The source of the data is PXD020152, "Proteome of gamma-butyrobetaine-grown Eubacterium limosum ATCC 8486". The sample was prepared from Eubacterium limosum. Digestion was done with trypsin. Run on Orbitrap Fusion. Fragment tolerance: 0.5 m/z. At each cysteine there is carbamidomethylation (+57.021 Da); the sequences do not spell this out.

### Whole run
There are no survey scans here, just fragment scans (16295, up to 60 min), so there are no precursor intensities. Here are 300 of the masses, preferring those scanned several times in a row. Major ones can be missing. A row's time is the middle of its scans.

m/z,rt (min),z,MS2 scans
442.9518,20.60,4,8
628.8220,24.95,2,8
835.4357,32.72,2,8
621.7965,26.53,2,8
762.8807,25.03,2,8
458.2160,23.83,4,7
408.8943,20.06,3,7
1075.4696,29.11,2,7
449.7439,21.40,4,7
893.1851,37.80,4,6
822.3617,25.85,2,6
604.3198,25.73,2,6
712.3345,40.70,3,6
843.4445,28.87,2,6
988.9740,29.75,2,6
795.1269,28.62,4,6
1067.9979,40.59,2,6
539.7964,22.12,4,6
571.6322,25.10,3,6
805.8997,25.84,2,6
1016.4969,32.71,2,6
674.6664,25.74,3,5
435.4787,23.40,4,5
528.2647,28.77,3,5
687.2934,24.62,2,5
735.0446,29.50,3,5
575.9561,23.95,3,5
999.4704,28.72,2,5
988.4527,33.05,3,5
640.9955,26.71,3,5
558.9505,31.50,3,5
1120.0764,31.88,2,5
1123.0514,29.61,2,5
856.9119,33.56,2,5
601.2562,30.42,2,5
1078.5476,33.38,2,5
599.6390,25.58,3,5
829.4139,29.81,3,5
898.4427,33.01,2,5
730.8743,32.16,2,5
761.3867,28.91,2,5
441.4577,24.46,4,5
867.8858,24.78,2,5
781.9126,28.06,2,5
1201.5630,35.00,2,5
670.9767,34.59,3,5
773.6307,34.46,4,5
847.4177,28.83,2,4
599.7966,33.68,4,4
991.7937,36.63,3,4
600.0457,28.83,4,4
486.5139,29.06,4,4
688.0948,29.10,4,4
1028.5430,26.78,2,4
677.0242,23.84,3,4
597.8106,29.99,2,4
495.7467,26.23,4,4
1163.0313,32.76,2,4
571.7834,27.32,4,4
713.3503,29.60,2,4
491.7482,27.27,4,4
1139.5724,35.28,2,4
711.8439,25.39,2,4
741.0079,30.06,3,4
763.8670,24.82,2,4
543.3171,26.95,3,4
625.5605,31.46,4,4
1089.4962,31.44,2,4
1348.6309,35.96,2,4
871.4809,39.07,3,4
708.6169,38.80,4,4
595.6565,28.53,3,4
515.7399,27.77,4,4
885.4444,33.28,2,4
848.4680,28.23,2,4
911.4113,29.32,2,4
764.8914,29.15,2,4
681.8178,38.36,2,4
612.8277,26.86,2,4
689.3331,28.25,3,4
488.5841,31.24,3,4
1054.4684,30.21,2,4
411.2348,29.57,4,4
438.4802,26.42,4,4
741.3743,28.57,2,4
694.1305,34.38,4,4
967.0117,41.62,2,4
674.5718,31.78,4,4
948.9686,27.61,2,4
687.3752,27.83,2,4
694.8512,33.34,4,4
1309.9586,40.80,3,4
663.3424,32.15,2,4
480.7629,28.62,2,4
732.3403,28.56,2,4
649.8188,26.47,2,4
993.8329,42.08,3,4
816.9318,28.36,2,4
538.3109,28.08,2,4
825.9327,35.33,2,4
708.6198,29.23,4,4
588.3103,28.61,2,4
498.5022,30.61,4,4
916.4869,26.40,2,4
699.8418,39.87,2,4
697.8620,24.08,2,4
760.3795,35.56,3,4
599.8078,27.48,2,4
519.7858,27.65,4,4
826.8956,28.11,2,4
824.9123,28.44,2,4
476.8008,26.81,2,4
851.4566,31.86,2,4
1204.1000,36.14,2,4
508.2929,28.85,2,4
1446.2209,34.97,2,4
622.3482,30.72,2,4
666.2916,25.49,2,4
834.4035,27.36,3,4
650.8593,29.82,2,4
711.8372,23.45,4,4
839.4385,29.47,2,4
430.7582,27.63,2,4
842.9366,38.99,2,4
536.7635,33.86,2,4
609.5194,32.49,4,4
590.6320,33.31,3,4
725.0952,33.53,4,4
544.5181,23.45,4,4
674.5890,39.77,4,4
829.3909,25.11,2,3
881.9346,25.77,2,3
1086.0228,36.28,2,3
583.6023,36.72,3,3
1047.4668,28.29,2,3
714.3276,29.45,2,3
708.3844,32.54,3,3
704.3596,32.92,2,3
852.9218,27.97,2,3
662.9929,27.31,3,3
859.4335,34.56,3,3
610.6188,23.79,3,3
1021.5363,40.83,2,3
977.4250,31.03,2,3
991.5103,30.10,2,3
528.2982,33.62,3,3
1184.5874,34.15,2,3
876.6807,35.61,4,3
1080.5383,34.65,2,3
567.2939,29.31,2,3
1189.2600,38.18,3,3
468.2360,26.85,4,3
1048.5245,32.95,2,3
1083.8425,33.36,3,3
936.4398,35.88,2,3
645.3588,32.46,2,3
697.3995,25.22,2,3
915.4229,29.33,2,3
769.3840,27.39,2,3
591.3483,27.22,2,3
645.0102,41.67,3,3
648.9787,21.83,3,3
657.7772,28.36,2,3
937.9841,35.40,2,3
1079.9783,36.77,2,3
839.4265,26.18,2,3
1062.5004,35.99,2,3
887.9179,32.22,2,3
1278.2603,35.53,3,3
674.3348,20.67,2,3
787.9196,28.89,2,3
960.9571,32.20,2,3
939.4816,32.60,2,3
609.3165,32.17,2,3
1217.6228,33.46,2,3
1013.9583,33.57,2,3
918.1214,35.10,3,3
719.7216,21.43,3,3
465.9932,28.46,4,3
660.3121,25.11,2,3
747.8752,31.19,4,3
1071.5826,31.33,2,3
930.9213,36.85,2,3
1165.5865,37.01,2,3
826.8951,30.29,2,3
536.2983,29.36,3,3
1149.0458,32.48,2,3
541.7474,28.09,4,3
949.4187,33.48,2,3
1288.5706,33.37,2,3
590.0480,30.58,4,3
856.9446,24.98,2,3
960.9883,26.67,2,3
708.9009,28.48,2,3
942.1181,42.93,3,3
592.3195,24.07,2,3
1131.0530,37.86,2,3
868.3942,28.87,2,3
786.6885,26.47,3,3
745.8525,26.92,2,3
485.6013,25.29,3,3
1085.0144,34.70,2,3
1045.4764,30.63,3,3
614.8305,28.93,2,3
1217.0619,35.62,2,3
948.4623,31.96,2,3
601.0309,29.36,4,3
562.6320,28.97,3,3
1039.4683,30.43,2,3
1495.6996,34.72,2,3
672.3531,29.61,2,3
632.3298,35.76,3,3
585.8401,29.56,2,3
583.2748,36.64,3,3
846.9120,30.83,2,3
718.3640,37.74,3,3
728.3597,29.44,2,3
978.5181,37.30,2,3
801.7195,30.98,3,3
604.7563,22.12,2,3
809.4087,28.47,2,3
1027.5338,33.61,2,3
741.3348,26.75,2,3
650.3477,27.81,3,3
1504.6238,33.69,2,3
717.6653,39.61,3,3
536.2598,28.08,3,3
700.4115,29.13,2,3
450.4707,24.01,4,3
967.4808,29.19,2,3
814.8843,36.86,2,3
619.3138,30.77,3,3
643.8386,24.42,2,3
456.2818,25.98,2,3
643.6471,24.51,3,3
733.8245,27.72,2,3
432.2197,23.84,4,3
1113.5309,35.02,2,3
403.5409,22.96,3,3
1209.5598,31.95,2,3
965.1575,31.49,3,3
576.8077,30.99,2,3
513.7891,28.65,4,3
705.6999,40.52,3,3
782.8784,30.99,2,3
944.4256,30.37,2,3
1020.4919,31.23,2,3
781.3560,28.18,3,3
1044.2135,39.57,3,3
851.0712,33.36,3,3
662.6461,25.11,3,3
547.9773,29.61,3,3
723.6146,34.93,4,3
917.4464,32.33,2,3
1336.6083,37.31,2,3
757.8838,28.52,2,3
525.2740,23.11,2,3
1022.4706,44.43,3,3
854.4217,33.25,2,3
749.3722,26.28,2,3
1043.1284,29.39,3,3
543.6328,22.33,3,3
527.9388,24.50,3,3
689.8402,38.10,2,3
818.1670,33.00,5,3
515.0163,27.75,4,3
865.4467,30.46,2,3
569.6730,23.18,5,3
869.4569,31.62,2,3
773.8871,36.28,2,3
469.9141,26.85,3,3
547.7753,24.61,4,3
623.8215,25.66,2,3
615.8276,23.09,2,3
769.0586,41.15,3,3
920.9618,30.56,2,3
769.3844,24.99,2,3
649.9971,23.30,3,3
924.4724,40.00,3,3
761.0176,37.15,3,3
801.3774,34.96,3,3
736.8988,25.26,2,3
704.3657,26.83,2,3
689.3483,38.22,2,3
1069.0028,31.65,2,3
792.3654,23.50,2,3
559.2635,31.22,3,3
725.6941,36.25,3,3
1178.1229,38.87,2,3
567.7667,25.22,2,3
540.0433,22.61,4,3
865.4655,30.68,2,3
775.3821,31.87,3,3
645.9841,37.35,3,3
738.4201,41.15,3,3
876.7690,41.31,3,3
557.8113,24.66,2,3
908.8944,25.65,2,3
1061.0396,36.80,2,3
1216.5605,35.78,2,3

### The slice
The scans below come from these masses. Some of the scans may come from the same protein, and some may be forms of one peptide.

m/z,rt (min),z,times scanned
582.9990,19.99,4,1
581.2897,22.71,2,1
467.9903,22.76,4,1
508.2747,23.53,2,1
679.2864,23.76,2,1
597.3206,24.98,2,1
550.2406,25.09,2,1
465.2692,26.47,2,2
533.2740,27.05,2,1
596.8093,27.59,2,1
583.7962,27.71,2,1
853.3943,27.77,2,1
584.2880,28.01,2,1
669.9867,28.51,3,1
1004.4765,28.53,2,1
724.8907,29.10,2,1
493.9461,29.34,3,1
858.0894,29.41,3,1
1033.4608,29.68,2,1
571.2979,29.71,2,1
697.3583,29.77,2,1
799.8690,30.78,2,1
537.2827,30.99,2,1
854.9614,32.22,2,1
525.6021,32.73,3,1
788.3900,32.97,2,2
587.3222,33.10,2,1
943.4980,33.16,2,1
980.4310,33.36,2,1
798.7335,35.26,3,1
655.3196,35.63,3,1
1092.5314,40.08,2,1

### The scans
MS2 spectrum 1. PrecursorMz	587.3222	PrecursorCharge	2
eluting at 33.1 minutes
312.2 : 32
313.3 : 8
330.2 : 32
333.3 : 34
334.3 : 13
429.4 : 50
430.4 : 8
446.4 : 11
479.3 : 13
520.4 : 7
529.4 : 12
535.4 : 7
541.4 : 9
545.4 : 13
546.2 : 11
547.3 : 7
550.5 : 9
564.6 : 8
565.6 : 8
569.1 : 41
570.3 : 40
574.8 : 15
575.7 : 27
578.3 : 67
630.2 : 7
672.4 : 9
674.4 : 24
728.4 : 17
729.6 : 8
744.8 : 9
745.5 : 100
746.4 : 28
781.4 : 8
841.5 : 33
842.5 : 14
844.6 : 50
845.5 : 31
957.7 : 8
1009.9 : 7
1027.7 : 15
Call: DTLVAEVLGEK (99%)
Protein: Glutamine synthetase (glnA, A0AAC9QT36)
Assignments:
y3+	333.3
y4+	446.4
y5+	545.4
y6+	674.4
y7+	745.5
y8+	844.6
y9+	957.7
y9++	479.3
b3+	330.2
b4+	429.4
b7+	728.4
b8+	841.5
b10+	1027.7
b3-H2O+	312.2
precursor-H2O++	578.3
b4+ isotope	430.4
b7+ isotope	729.6
y7+ isotope	746.4
b8+ isotope	842.5
y8+ isotope	845.5

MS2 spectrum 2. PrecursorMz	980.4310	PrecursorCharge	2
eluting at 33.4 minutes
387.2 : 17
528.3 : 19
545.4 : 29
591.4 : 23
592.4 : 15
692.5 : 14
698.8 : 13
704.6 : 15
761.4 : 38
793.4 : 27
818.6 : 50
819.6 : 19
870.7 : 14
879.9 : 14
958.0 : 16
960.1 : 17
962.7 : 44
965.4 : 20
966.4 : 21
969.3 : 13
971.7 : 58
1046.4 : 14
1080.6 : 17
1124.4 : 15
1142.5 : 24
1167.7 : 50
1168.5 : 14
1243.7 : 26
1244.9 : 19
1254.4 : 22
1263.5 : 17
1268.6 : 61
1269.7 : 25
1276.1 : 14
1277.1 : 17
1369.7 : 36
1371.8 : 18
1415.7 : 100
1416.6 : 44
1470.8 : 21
Call: DSENVFTSDFGGLTDEAR (99%)
Protein: Glutamine synthetase (glnA, A0AAC9QT36)
Assignments:
y5+	591.4
y6+	704.6
y7+	761.4
y8+	818.6
y9+	965.4
y10+	1080.6
y11+	1167.7
y12+	1268.6
y13+	1415.7
b5+	545.4
b6+	692.5
b7+	793.4
b10+	1142.5
b13+	1369.7
b14+	1470.8
y16-H2O++	870.7
b5-NH3+	528.3
precursor-H2O++	971.7
y8+ isotope	819.6
y11+ isotope	1168.5
y12+ isotope	1269.7
y13+ isotope	1416.6

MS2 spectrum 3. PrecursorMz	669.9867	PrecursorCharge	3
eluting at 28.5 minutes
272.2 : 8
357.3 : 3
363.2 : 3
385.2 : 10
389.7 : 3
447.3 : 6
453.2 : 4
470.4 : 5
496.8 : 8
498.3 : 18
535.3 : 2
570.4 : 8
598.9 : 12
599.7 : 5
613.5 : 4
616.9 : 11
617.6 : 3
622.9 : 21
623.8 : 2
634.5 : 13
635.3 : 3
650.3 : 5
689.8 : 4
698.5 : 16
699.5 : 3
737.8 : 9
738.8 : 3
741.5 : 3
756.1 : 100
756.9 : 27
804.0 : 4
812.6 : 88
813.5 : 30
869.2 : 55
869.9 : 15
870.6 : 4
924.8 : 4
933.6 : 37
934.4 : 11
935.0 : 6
Call: AAELLDQAGFVDKDGDGMR (99%)
Protein: Solute-binding protein family 5 domain-containing protein (B2M23_01770, A0AAC9W509)
Assignments:
y3+	363.2
y5+	535.3
y6+	650.3
y7++	389.7
y8++	447.3
y9++	496.8
y10++	570.4
y11++	598.9
y12++	634.5
y13++	698.5
y14++	756.1
y15++	812.6
y16++	869.2
y17++	933.6
y17+++	622.9
b3+	272.2
b4+	385.2
b5+	498.3
b6+	613.5
b7+	741.5
b14++	737.8
a4+	357.3
a5+	470.4

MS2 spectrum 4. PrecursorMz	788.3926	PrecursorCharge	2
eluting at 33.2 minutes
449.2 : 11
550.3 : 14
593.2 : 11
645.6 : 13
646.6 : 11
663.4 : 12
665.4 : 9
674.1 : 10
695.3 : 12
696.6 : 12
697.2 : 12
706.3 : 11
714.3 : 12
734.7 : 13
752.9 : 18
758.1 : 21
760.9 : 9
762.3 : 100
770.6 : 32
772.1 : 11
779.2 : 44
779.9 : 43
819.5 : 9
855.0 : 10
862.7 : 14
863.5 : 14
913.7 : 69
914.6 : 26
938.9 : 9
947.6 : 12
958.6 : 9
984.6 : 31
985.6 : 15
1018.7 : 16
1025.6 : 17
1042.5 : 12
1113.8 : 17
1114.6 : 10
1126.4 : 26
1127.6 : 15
Call: MN(deam)SEEAPGIALAIMK (85%)
Protein: Solute-binding protein family 5 domain-containing protein (B2M23_01770, A0AAC9W509)
Assignments:
y9+	913.7
y10+	984.6
y11+	1113.8
b6+	663.4
precursor-H2O++	779.2
y9+ isotope	914.6
y10+ isotope	985.6

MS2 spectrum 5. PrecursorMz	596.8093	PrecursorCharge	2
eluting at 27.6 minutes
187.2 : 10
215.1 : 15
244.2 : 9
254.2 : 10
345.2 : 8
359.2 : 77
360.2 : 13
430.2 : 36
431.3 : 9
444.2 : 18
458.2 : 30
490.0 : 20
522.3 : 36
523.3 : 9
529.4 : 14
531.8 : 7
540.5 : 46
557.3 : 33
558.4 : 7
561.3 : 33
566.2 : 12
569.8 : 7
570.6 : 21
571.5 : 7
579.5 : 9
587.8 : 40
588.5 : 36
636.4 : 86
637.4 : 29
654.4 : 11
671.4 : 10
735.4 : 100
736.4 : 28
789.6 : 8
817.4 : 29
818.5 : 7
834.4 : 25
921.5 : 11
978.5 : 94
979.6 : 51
Call: ITGWVNYPSR (99%)
Protein: Solute-binding protein family 5 domain-containing protein (B2M23_01770, A0AAC9W509)
Assignments:
y3+	359.2
y4+	522.3
y5+	636.4
y6+	735.4
y7+	921.5
y8+	978.5
y8++	490.0
y9++	540.5
b2+	215.1
b4+	458.2
b5+	557.3
b6+	671.4
b7+	834.4
b3-H2O+	254.2
b6-NH3+	654.4
b7-NH3+	817.4
a2+	187.2
a4+	430.2
a3+ or y2-H2O+	244.2
precursor-H2O++	587.8
y3+ isotope	360.2
y4+ isotope	523.3
b5+ isotope	558.4
y5+ isotope	637.4
y6+ isotope	736.4
b7-NH3+ isotope	818.5
y8+ isotope	979.6

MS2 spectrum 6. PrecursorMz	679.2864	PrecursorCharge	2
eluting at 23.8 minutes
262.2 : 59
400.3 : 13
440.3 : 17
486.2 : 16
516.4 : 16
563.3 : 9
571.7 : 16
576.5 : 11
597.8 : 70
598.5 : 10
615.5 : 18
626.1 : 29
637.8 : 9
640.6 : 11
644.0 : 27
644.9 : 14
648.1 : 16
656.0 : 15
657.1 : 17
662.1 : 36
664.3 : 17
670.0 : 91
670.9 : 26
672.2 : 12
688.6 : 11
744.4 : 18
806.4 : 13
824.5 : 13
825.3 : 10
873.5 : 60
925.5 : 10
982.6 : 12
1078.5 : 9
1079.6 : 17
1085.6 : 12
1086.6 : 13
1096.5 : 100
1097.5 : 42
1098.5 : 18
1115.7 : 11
Call: YPDGTNFEGDSR (99%)
Protein: Glutamine synthetase (glnA, A0AAC9QT36)
Assignments:
y2+	262.2
y5+	563.3
y7+	824.5
y8+	925.5
y9+	982.6
y10+	1097.5
y11++	597.8
b10+	1096.5
y7-H2O+	806.4
b5-H2O+	516.4
b10-H2O+	1078.5
precursor-H2O++	670.0
y10+ isotope	1098.5

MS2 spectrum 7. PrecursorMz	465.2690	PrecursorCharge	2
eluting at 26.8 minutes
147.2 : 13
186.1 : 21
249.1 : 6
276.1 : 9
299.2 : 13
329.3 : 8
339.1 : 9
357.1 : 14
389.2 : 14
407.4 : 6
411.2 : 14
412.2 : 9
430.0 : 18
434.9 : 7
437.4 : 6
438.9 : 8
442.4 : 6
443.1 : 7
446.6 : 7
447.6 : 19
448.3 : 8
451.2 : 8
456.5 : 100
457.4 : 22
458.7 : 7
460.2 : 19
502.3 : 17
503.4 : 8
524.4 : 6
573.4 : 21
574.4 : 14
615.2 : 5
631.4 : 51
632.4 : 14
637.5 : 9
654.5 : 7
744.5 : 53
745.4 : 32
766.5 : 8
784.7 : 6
Call: ANLEILEK (99%)
Protein: Ribosome-binding ATPase YchF (ychF, A0AAC9W4F8)
Assignments:
y1+	147.2
y2+	276.1
y3+	389.2
y4+	502.3
y5+	631.4
y6+	744.5
y7++	430.0
b2+	186.1
b3+	299.2
b6+	654.5
b4-NH3+	411.2
b5-NH3+	524.4
b6-NH3+	637.5
b7-NH3+	766.5
precursor-H2O++	456.5
y5+ isotope	632.4
y6+ isotope	745.4

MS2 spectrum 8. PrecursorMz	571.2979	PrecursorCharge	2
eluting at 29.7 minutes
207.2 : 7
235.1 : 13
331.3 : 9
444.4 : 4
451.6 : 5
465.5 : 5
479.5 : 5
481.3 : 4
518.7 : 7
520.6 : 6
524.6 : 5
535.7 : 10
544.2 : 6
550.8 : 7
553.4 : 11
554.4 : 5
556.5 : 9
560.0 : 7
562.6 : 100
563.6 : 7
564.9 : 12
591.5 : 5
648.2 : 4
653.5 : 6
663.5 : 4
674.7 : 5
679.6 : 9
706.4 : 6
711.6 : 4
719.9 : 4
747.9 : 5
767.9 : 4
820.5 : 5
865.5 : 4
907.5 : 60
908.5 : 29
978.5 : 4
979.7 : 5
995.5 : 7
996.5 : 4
Call: YASNDFLALK (99%)
Protein: UDP-glucose 6-dehydrogenase (B2M23_18690, A0AAC9W4R6)
Assignments:
y3+	331.3
y4+	444.4
y5+	591.5
y6+	706.4
y7+	820.5
y8+	907.5
b2+	235.1
b9+	995.5
b8-NH3+	865.5
a2+	207.2
precursor-H2O++	562.6
y8+ isotope	908.5
b9+ isotope	996.5

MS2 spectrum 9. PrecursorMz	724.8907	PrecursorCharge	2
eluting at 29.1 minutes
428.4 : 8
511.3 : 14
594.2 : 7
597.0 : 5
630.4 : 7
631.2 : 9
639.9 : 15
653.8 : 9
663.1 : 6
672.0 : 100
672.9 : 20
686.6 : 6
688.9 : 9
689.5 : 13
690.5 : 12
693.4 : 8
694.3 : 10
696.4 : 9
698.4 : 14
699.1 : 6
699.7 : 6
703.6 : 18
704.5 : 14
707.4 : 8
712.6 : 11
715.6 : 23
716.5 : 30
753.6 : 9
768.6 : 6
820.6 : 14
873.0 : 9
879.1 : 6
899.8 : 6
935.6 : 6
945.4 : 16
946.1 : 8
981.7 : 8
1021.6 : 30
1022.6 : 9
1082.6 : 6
Call: GISAVSNPLVNSYK (90%)
Protein: Glutamine synthetase (glnA, A0AAC9QT36)
Assignments:
y4+	511.3
y7+	820.6
y9+	1021.6
y12++	639.9
y13++	696.4
b5+	428.4
y9+ isotope	1022.6

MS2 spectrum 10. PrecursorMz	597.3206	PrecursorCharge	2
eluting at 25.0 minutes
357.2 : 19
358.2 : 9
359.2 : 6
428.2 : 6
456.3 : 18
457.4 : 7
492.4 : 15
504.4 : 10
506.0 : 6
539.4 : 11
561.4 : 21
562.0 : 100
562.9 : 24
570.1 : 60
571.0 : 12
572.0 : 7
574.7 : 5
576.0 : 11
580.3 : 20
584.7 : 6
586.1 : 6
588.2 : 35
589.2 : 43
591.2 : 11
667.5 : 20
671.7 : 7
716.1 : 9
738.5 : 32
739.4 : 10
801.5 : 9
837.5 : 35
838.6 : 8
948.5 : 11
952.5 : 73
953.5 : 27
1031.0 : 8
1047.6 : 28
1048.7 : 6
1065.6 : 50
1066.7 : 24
Call: KIDVACNFVK (99%)
Protein: Small ribosomal subunit protein uS2 (rpsB, A0AAC9QWT2)
Assignments:
y5+	667.5
y6+	738.5
y7+	837.5
y8+	952.5
y9+	1065.6
b3+	357.2
b4+	456.3
b7+	801.5
b8+	948.5
b9+	1047.6
a4+	428.2
precursor-H2O++	588.2
precursor-NH3++	589.2
b4+ isotope	457.4
y6+ isotope	739.4
y7+ isotope	838.6
y8+ isotope	953.5
b9+ isotope	1048.7
y9+ isotope	1066.7

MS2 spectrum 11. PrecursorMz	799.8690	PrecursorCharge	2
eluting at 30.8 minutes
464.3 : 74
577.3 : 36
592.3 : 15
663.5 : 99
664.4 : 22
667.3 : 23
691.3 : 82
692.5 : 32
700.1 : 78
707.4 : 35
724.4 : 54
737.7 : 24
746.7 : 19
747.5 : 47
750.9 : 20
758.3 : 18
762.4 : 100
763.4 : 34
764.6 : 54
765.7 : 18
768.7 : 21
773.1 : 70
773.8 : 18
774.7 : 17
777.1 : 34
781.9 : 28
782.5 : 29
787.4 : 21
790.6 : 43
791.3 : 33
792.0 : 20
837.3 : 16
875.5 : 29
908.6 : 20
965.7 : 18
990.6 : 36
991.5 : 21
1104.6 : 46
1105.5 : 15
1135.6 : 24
Call: ISYMNDIANLCER (99%)
Protein: UDP-glucose 6-dehydrogenase (B2M23_18690, A0AAC9W4R6)
Assignments:
y3+	464.3
y4+	577.3
y5+	691.3
y6+	762.4
y7+	875.5
y8+	990.6
y9+	1104.6
y11++	700.1
b6+	724.4
b8+	908.6
b10+	1135.6
b5-NH3+	592.3
b6-NH3+	707.4
precursor-H2O++	791.3
y5+ isotope	692.5
y6+ isotope	763.4
y8+ isotope	991.5
y9+ isotope	1105.5

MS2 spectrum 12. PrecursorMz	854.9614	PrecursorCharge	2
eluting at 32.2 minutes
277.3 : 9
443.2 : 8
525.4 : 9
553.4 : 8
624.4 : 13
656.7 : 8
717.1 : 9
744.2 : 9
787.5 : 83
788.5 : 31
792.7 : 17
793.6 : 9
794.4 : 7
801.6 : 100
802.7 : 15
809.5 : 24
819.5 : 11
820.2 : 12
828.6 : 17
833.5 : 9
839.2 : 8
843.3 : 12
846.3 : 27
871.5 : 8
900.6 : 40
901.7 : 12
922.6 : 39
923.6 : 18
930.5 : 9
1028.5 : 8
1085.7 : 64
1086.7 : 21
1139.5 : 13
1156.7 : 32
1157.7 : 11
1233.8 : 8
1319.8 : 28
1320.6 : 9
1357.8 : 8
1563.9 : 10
Call: LYLYAGQLPVDETVK (99%)
Protein: DUF302 domain-containing protein (PTZ04_09850, A0ABT5UQ69)
Assignments:
y7+	787.5
y8+	900.6
y9+	1028.5
y10+	1085.7
y11+	1156.7
y12+	1319.8
y13++	717.1
b2+	277.3
b4+	553.4
b5+	624.4
b7+	809.5
b8+	922.6
b11+	1233.8
a4+	525.4
precursor-H2O++	846.3
y7+ isotope	788.5
y8+ isotope	901.7
b8+ isotope	923.6
y10+ isotope	1086.7
y11+ isotope	1157.7
y12+ isotope	1320.6

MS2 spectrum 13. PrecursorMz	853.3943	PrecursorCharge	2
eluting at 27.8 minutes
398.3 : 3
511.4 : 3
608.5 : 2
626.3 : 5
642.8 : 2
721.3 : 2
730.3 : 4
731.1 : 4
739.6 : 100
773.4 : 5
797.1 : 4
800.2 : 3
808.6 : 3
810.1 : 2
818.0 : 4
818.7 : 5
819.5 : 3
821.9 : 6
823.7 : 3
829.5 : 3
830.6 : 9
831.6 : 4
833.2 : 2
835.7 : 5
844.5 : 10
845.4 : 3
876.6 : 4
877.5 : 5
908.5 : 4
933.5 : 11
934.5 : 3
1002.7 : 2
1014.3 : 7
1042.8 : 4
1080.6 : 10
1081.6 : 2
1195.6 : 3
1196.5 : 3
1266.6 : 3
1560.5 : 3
Call: LDPNADFGPSGSSWQK (99%)
Protein: Penicillin-binding protein (B2M23_17335, A0AAC9QWY6)
Assignments:
y8+	876.6
y9+	933.5
y10+	1080.6
y11+	1195.6
y12+	1266.6
y14++	739.6
y15++	797.1
b5+	511.4
b6+	626.3
b7+	773.4
b8+	830.6
b6-H2O+	608.5
precursor-H2O++	844.5
b8+ isotope	831.6
y9+ isotope	934.5
y10+ isotope	1081.6

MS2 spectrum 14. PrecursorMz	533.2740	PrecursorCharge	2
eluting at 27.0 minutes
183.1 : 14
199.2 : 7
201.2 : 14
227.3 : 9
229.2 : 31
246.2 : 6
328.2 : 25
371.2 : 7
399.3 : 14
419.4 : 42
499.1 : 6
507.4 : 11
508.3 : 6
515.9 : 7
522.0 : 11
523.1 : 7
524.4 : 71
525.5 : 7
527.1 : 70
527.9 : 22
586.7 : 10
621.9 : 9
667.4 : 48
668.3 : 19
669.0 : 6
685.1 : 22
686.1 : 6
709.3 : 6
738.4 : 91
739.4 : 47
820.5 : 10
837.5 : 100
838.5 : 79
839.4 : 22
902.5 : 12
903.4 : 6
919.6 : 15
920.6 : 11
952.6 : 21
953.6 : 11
Against scan 10, the neutral mass is about 128.09 Da lighter. Shared peaks include scan 10's y5+, y6+, y7+ and y8+. Shifted by that mass: scan 10's b3+ to 229.2 (b2+ here), b4+ to 328.2 (b3+ here), b8+ to 820.5 (b7+ here), b9+ to 919.6 (b8+ here).
Call: IDVACNFVK (99%)
Protein: Small ribosomal subunit protein uS2 (rpsB, A0AAC9QWT2)
Assignments:
y2+	246.2
y4+	507.4
y5+	667.4
y6+	738.4
y7+	837.5
y7++	419.4
y8+	952.6
b2+	229.2
b3+	328.2
b4+	399.3
b7+	820.5
b8+	919.6
b8-NH3+	902.5
a2+	201.2
a4+	371.2
precursor-H2O++	524.4
y5+ isotope	668.3
y6+ isotope	739.4
b8-NH3+ isotope	903.4
b8+ isotope	920.6
y8+ isotope	953.6

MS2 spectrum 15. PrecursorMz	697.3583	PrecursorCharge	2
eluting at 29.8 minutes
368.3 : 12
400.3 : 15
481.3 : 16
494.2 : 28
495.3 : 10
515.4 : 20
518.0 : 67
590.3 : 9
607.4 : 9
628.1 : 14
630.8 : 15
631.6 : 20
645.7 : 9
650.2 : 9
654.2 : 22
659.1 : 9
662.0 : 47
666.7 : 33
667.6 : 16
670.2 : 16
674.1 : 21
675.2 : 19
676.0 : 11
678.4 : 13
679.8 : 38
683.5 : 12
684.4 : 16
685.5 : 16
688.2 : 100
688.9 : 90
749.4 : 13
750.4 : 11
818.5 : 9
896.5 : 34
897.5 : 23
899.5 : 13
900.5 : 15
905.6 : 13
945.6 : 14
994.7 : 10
Call: QGAQIFAYDPVGK (90%)
Protein: UDP-glucose 6-dehydrogenase (B2M23_18690, A0AAC9W4R6)
Assignments:
y4+	400.3
y5+	515.4
y6+	678.4
y7+	749.4
y8+	896.5
b9+	994.7
b4-NH3+	368.3
b5-NH3+	481.3
precursor-H2O++	688.2
y8+ isotope	897.5

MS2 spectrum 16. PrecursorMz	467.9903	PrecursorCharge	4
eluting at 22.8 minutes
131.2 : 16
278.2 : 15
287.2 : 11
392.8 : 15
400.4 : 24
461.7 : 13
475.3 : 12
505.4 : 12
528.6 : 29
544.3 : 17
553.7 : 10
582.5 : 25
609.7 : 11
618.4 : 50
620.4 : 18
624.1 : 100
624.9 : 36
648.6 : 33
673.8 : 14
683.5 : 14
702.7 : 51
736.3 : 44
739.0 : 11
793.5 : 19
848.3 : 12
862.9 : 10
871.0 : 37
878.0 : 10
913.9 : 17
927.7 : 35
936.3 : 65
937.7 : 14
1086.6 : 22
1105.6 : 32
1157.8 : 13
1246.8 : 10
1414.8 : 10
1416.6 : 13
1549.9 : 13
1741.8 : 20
Call: not identified

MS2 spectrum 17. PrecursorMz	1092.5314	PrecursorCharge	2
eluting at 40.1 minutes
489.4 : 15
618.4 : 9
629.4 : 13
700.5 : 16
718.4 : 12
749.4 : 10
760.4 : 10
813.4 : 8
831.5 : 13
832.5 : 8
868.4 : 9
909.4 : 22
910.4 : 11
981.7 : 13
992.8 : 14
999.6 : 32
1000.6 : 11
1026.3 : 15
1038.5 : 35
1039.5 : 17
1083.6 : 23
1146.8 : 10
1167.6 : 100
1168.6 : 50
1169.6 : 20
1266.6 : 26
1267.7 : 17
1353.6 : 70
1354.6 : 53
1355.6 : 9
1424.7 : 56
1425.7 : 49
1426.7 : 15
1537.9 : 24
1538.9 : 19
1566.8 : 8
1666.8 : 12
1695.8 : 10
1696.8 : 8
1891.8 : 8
Call: ISLGFEIASVEECMETLQK (99%)
Protein: VOC family protein (PTZ04_19520, A0ABT5UU17)
Assignments:
y4+	489.4
y5+	618.4
y6+	749.4
y7+	909.4
y8+	1038.5
y9+	1167.6
y10+	1266.6
y11+	1353.6
y12+	1424.7
y13+	1537.9
y14+	1666.8
y17++	992.8
b7+	760.4
b8+	831.5
b14+	1566.8
b15+	1695.8
b6-H2O+	629.4
b8-H2O+	813.4
b10-H2O+	999.6
b17-H2O+	1891.8
precursor-H2O++	1083.6
b8+ isotope	832.5
y7+ isotope	910.4
b10-H2O+ isotope	1000.6
y8+ isotope	1039.5
y9+ isotope	1168.6
y10+ isotope	1267.7
y11+ isotope	1354.6
y12+ isotope	1425.7
y13+ isotope	1538.9
b15+ isotope	1696.8

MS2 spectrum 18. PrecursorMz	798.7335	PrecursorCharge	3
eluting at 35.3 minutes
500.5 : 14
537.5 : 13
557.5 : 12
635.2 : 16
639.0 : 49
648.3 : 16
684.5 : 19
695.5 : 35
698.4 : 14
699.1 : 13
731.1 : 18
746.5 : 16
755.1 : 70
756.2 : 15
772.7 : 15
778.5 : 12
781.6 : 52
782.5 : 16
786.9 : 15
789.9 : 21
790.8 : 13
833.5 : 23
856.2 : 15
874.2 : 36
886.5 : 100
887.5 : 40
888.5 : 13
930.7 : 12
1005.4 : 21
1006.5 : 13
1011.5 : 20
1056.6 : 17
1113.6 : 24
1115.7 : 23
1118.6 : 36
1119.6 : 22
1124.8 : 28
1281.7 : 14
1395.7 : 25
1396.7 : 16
Call: IEEYLGQTAIYGGINSFYNLK via the M+1 peak (80%)
Protein: Enolase (eno, A0ABT5UN85), if the peptide is right
Assignments:
y4+	537.5
y5+	684.5
y18++	1011.5
b5+	648.3
b7+	833.5
b9+	1005.4
b10+	1118.6
b11+	1281.7
b13+	1395.7
b13++	698.4
b14++	755.1
b9+ isotope	1006.5
b10+ isotope	1119.6
b13+ isotope	1396.7

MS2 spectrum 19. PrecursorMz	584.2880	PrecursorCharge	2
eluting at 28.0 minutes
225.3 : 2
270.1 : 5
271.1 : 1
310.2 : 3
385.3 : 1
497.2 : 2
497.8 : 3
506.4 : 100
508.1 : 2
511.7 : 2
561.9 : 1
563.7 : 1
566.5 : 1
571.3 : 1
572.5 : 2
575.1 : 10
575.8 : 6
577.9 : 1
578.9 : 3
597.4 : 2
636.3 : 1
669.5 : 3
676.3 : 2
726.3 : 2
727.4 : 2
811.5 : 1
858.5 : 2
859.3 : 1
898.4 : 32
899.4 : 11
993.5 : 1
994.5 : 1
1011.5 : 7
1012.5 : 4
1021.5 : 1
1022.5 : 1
Call: GVIN(deam)GETWYK (99%)
Protein: Solute-binding protein family 5 domain-containing protein (B2M23_01770, A0AAC9W509)
Assignments:
y2+	310.2
y5+	726.3
y7+	898.4
y8+	1011.5
y8++	506.4
b3+	270.1
b6+	571.3
b8+	858.5
b9+	1021.5
y8-H2O++	497.2
precursor-H2O++	575.1
b8+ isotope	859.3
y7+ isotope	899.4
y8+ isotope	1012.5

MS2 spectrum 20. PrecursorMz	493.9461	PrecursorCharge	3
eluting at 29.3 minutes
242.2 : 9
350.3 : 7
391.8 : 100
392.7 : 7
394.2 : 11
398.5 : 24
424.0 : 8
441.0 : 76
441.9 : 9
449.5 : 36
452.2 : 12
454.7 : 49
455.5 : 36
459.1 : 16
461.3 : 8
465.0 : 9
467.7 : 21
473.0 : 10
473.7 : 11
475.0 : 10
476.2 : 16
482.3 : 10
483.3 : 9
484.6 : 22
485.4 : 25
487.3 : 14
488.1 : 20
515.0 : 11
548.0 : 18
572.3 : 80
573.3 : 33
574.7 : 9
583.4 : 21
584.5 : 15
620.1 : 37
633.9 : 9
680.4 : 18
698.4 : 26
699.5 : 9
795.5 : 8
Call: KLPLMDPLGEAPAK (99%)
Protein: Glutamine synthetase (glnA, A0AAC9QT36)
Assignments:
y6+	572.3
y8++	391.8
y9++	449.5
y12++	620.1
b2+	242.2
b4+	452.2
b6+	698.4
b7+	795.5
b7++	398.5
b8++	454.7
b10++	548.0
b6-H2O+	680.4
y10++ or y5+	515.0
b5+ or b11++	583.4
precursor-H2O+++	488.1
y6+ isotope	573.3
b6+ isotope	699.5

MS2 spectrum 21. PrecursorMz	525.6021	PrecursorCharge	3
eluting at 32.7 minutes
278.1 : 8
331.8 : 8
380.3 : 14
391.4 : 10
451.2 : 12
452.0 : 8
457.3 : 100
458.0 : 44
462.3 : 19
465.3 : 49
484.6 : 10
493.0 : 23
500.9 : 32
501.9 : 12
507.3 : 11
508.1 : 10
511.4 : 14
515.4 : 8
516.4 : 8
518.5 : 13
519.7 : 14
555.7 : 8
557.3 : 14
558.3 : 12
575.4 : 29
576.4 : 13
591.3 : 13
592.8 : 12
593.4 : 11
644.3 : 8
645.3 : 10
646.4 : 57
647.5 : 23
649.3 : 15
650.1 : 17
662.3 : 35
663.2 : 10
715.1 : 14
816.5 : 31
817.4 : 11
Call: MNSEEAPGIALAIMK (99%)
Protein: Solute-binding protein family 5 domain-containing protein (B2M23_01770, A0AAC9W509)
Assignments:
y2+	278.1
y3+	391.4
y4+	462.3
y5+	575.4
y6+	646.4
y9++	457.3
y10++	493.0
b5+	591.3
b6+	662.3
b6++	331.8
b9++	465.3
b10++	500.9
b12++	592.8
b14++	715.1
b6-H2O+	644.3
y7++ or b7++	380.3
b11++ or y11++	557.3
b8+ or y8+	816.5
precursor-H2O+++	519.7
y5+ isotope	576.4
y6+ isotope	647.5
b6+ isotope	663.2

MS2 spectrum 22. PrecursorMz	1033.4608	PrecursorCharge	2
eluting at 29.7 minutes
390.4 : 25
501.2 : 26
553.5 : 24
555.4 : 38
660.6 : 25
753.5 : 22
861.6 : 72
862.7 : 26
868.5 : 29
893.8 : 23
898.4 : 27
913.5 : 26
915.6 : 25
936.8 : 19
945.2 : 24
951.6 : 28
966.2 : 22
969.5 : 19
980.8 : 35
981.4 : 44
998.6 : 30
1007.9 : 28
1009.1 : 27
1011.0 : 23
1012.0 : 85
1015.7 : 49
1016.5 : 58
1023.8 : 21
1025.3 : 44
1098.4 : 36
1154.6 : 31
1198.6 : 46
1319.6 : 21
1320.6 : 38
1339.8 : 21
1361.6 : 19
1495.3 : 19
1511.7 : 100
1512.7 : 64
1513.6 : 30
Call: DNDPLPSETALCAEYGASR (90%)
Protein: GntR family transcriptional regulator (PTZ04_15350, A0ABT5URQ4)
Assignments:
y4+	390.4
y5+	553.5
y7+	753.5
y8+	913.5
y11+	1198.6
y14+	1511.7
y16++	861.6
b5+	555.4
b8+	868.5
b9+	969.5
b9-H2O+	951.6
y14+ isotope	1512.7

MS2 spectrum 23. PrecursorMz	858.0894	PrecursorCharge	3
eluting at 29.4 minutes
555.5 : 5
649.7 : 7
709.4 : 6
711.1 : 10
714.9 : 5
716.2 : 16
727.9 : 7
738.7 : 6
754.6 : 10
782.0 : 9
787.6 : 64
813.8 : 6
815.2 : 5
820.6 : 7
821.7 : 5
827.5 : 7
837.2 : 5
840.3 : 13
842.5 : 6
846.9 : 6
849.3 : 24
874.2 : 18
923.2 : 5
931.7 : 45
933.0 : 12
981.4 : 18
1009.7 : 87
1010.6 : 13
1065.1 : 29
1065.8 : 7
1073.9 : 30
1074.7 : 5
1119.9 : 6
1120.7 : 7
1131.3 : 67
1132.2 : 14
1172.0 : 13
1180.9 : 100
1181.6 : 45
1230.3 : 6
Call: IVVDQGVDNYQDEAGNWIQRPR (90%)
Protein: Penicillin-binding protein (B2M23_17335, A0AAC9QWY6)
Assignments:
y14++	874.2
y15++	931.7
y16++	981.4
y17++	1009.7
y18++	1073.9
y18+++	716.2
y19++	1131.3
y19+++	754.6
y20++	1180.9
y20+++	787.6
y21++	1230.3
y21+++	820.6
b5+	555.5
y20-H2O++ or y20-NH3++	1172.0

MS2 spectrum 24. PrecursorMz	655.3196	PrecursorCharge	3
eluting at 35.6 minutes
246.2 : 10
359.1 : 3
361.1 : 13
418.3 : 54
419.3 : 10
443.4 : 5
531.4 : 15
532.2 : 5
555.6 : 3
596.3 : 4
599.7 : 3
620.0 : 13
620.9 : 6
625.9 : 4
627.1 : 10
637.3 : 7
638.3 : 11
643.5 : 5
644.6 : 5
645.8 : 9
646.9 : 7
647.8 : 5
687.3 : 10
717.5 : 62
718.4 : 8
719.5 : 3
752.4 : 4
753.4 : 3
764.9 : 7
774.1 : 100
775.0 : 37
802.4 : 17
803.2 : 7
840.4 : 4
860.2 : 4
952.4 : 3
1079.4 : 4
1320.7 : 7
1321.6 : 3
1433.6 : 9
Call: EIAFMGGDGAELELIGDAR (90%)
Protein: VOC family protein (PTZ04_19520, A0ABT5UU17)
Assignments:
y2+	246.2
y3+	361.1
y4+	418.3
y5+	531.4
y14++	687.3
y15++	752.4
b12++	596.3
b13+	1320.7
b14+	1433.6
b14++	717.5
b15++	774.1
b16++	802.4
b17++	860.2
b4-H2O+	443.4
b15-H2O++	764.9
y4+ isotope	419.3
y5+ isotope	532.2
b13+ isotope	1321.6

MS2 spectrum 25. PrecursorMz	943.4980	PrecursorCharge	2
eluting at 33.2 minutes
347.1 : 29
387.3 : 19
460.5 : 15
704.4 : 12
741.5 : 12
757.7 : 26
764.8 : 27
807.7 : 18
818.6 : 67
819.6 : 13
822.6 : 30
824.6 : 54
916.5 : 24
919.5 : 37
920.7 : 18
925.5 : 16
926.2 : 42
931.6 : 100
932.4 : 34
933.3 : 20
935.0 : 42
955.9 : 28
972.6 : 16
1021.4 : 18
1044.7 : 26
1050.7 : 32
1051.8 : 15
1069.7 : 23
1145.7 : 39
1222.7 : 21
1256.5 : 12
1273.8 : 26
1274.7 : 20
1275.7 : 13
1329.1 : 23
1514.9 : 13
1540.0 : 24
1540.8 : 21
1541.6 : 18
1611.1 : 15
Call: ELELQQTLLNDEIATR (99%)
Protein: PocR ligand-binding domain-containing protein (PTZ04_02870, A0ABT5UK66)
Assignments:
y3+	347.1
y4+	460.5
y6+	704.4
y7+	818.6
y8+	931.6
y9+	1044.7
y10+	1145.7
y11+	1273.8
y13+	1514.9
y14++	822.6
b6+	741.5
b8+	955.9
b13+	1540.0
b14+	1611.1
b7-H2O+	824.6
b9-H2O+	1050.7
precursor-H2O++	935.0
y7+ isotope	819.6
y8+ isotope	932.4
b9-H2O+ isotope	1051.8
y11+ isotope	1274.7
b13+ isotope	1540.8

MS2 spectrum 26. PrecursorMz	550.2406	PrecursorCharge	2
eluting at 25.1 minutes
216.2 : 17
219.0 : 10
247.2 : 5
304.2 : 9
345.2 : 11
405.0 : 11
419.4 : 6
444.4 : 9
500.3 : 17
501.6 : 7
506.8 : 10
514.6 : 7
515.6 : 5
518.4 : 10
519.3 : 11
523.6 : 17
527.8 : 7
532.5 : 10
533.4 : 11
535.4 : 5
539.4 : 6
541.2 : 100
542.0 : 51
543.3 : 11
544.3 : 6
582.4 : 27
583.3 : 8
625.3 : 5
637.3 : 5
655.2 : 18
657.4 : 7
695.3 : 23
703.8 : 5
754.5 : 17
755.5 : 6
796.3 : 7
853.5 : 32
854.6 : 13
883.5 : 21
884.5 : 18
Call: DMGTIYDER (99%)
Protein: Arginine repressor (argR, A0AAC9W373)
Assignments:
y3+	419.4
y4+	582.4
y5+	695.3
y7+	853.5
b2+	247.2
b4+	405.0
b5+	518.4
b5-H2O+	500.3
a2+	219.0
b3+ or y2+	304.2
precursor-H2O++	541.2
y4+ isotope	583.3
y7+ isotope	854.6

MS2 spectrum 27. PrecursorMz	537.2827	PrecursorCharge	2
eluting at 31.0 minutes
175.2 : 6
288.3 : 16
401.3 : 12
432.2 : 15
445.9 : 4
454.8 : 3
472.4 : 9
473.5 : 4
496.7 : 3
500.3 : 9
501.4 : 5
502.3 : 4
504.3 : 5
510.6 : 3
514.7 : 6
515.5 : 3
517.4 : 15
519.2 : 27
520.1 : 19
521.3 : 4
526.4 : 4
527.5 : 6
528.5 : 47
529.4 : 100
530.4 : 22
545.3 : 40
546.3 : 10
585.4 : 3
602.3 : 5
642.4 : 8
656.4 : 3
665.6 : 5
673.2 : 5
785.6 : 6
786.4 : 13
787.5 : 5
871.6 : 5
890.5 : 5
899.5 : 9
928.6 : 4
Call: TVEAAVDVNR (35%); SALEQLGNNK (10%)
Another sequence also explains some of the peaks.
Protein: a variant or close relative of UDP-glucose 6-dehydrogenase (B2M23_18690, A0AAC9W4R6), if the peptide is right
Assignments (best match):
y1+	175.2
y5+	602.3
b4+	401.3
b5+	472.4
b8+	785.6
b9+	899.5
y5-NH3+	585.4
y6-NH3+	656.4
a9+	871.6
precursor-H2O++	528.5

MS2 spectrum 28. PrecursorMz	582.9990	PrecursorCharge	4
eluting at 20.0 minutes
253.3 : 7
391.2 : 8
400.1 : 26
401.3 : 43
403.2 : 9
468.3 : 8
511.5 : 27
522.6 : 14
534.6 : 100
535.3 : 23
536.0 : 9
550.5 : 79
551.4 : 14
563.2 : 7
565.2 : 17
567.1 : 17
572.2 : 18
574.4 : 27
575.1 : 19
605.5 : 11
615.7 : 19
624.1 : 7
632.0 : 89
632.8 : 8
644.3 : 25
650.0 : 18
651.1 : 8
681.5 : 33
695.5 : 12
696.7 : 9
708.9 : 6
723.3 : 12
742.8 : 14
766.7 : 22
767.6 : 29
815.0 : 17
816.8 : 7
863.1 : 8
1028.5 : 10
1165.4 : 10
Call: DEHAIDDRDPHDDPNADPER (99%)
Protein: Methylthioribose kinase MtnK1 (B2M23_03300, A0AAC9QRX2)
Assignments:
y3+	401.3
y9+	1028.5
y10+	1165.4
y11++	632.0
y13++	767.6
y14+++	550.5
y17+++	650.0
b6+	681.5
b9++	534.6
b12++	708.9
b13++	766.7
b13+++	511.5
b14++	815.0
b16+++	605.5
b15-H2O++	863.1

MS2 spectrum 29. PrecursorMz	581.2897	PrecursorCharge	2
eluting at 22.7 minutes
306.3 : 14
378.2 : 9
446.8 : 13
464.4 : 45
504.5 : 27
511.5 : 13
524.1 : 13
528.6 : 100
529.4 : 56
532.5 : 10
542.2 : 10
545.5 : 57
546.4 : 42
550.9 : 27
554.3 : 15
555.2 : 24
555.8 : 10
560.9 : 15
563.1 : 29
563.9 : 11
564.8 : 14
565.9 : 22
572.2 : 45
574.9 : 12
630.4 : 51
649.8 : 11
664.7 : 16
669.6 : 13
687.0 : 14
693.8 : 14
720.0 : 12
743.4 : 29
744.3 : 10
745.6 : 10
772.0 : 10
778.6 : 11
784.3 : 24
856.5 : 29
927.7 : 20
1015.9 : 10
Call: YAALLHDCAK (99%)
Protein: bis(5'-nucleosyl)-tetraphosphatase (symmetrical) (yqeK, A0AAC9W481)
Assignments:
y3+	378.2
y5+	630.4
y6+	743.4
y7+	856.5
y8++	464.4
b3+	306.3
b5+	532.5
b6+	669.6
precursor-H2O++	572.2
y6+ isotope	744.3

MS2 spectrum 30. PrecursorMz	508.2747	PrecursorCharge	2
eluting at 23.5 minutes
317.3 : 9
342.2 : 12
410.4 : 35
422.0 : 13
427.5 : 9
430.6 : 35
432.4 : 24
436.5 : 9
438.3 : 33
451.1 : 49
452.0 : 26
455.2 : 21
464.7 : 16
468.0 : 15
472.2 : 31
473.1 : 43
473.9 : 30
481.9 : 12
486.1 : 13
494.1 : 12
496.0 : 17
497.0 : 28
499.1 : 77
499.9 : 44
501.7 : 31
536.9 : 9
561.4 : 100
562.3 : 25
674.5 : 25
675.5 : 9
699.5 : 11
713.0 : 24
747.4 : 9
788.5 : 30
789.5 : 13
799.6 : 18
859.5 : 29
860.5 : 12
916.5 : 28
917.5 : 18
Call: VGANIEDVAK (99%)
Protein: UDP-glucose 6-dehydrogenase (B2M23_18690, A0AAC9W4R6)
Assignments:
y3+	317.3
y4+	432.4
y5+	561.4
y6+	674.5
y7+	788.5
y8+	859.5
y8++	430.6
y9+	916.5
b4+	342.2
b5+	455.2
b7+	699.5
b5-NH3+	438.3
precursor-H2O++	499.1
y5+ isotope	562.3
y6+ isotope	675.5
y7+ isotope	789.5
y8+ isotope	860.5
y9+ isotope	917.5

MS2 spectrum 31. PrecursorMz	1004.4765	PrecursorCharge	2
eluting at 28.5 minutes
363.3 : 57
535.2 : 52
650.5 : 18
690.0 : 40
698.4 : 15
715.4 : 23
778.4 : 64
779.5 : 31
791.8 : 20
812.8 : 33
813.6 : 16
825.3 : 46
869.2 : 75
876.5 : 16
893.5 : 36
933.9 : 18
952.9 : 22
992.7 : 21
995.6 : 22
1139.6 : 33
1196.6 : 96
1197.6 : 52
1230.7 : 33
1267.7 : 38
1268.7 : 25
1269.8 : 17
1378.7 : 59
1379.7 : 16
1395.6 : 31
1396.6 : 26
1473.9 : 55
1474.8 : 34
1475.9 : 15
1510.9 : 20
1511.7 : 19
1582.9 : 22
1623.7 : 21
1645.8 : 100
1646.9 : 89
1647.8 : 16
The same neutral mass as scan 3, at another charge and at about the same time. Shared peaks include scan 3's y3+, y5+, y6+, y13++, y16++ and y17++.
Call: AAELLDQAGFVDKDGDGMR (99%)
Protein: Solute-binding protein family 5 domain-containing protein (B2M23_01770, A0AAC9W509)
Assignments:
y3+	363.3
y5+	535.2
y6+	650.5
y7+	778.4
y8+	893.5
y9+	992.7
y10+	1139.6
y11+	1196.6
y12+	1267.7
y13+	1395.6
y13++	698.4
y14+	1510.9
y15+	1623.7
y16++	869.2
y17++	933.9
b12+	1230.7
b14+	1473.9
b16+	1645.8
y8-NH3+	876.5
y15++ or b8+	812.8
precursor-H2O++	995.6
y7+ isotope	779.5
y11+ isotope	1197.6
y12+ isotope	1268.7
y13+ isotope	1396.6
b14+ isotope	1474.8
y14+ isotope	1511.7
b16+ isotope	1646.9

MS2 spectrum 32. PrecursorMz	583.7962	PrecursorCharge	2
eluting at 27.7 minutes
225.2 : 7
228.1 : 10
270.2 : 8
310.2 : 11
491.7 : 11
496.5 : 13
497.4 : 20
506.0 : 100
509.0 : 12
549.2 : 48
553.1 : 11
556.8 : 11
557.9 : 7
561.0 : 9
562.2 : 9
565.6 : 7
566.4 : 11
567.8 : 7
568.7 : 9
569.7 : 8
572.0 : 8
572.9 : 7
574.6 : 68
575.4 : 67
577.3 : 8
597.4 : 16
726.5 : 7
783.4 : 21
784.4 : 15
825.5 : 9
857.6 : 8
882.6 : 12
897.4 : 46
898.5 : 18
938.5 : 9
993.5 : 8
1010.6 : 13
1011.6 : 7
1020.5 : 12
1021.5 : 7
Against scan 19, the neutral mass is about 0.98 Da lighter. Shared peaks include scan 19's b3+, y2+, y5+ and y8++.
Call: GVINGETWYK (99%)
Protein: Solute-binding protein family 5 domain-containing protein (B2M23_01770, A0AAC9W509)
Assignments:
y2+	310.2
y4+	597.4
y5+	726.5
y6+	783.4
y7+	897.4
y8+	1010.6
y8++	506.0
b3+	270.2
b8+	857.6
b9+	1020.5
y8-NH3+	993.5
precursor-H2O++	574.6
y7+ isotope	898.5
y8+ isotope	1011.6
b9+ isotope	1021.5

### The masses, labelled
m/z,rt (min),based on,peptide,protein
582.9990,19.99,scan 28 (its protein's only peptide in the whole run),DEHAIDDRDPHDDPNADPER,Methylthioribose kinase MtnK1 (A0AAC9QRX2) (rests on one peptide)
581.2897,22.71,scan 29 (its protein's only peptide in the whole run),YAALLHDCAK,yqeK (rests on one peptide)
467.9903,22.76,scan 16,no label,-
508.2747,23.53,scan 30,VGANIEDVAK,UDP-glucose 6-dehydrogenase (A0AAC9W4R6)
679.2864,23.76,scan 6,YPDGTNFEGDSR,glnA
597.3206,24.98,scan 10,KIDVACNFVK,rpsB
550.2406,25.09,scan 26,DMGTIYDER,argR
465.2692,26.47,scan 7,ANLEILEK,ychF
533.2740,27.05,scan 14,IDVACNFVK,rpsB
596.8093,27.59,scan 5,ITGWVNYPSR,Solute-binding protein family 5 domain-containing protein (A0AAC9W509)
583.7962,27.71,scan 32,GVINGETWYK,Solute-binding protein family 5 domain-containing protein (A0AAC9W509)
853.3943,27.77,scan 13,LDPNADFGPSGSSWQK,Penicillin-binding protein (A0AAC9QWY6)
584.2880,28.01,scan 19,GVIN(deam)GETWYK,Solute-binding protein family 5 domain-containing protein (A0AAC9W509)
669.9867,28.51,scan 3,AAELLDQAGFVDKDGDGMR,Solute-binding protein family 5 domain-containing protein (A0AAC9W509)
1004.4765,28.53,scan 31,AAELLDQAGFVDKDGDGMR,Solute-binding protein family 5 domain-containing protein (A0AAC9W509)
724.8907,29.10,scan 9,GISAVSNPLVNSYK,glnA
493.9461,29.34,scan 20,KLPLMDPLGEAPAK,glnA
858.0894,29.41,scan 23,IVVDQGVDNYQDEAGNWIQRPR,Penicillin-binding protein (A0AAC9QWY6)
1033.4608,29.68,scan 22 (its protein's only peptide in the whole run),DNDPLPSETALCAEYGASR,GntR family transcriptional regulator (A0ABT5URQ4) (rests on one peptide)
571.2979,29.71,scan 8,YASNDFLALK,UDP-glucose 6-dehydrogenase (A0AAC9W4R6)
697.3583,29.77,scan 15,QGAQIFAYDPVGK,UDP-glucose 6-dehydrogenase (A0AAC9W4R6)
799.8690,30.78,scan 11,ISYMNDIANLCER,UDP-glucose 6-dehydrogenase (A0AAC9W4R6)
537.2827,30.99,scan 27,TVEAAVDVNR (only a guess),"a variant or close relative of UDP-glucose 6-dehydrogenase (A0AAC9W4R6), if the peptide is right"
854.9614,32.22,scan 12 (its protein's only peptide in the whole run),LYLYAGQLPVDETVK,DUF302 domain-containing protein (A0ABT5UQ69) (rests on one peptide)
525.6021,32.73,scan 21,MNSEEAPGIALAIMK,Solute-binding protein family 5 domain-containing protein (A0AAC9W509)
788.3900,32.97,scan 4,MN(deam)SEEAPGIALAIMK,Solute-binding protein family 5 domain-containing protein (A0AAC9W509)
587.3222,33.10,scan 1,DTLVAEVLGEK,glnA
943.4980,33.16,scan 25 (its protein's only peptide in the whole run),ELELQQTLLNDEIATR,PocR ligand-binding domain-containing protein (A0ABT5UK66) (rests on one peptide)
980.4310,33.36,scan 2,DSENVFTSDFGGLTDEAR,glnA
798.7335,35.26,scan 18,IEEYLGQTAIYGGINSFYNLK via the M+1 peak (uncertain),"eno, if the peptide is right"
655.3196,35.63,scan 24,EIAFMGGDGAELELIGDAR,VOC family protein (A0ABT5UU17)
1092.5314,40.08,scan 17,ISLGFEIASVEECMETLQK,VOC family protein (A0ABT5UU17)

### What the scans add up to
- Scans 1, 2, 6, 9 and 20: 5 peptides of Glutamine synthetase (glnA, A0AAC9QT36). These scans cover residues 99-110, 253-270, 282-295, 359-372 and 390-400 of its 432 residues.
- Scans 3, 4, 5, 19, 21, 31 and 32: 4 peptides of Solute-binding protein family 5 domain-containing protein (B2M23_01770, A0AAC9W509). These scans cover residues 353-371, 498-512 and 522-541 of its 545 residues.
- Scans 8, 11, 15 and 30: 4 peptides of UDP-glucose 6-dehydrogenase (B2M23_18690, A0AAC9W4R6). These scans cover residues 206-238 and 342-354 of its 441 residues. Scan 27 may belong here too.
- Scans 10 and 14: 2 peptides of Small ribosomal subunit protein uS2 (rpsB, A0AAC9QWT2). These scans cover residues 49-58 of its 259 residues.
- Scans 13 and 23: 2 peptides of Penicillin-binding protein (B2M23_17335, A0AAC9QWY6). These scans cover residues 313-334 and 444-459 of its 685 residues.
- Scans 17 and 24: 2 peptides of VOC family protein (PTZ04_19520, A0ABT5UU17). These scans cover residues 55-73 and 83-101 of its 136 residues.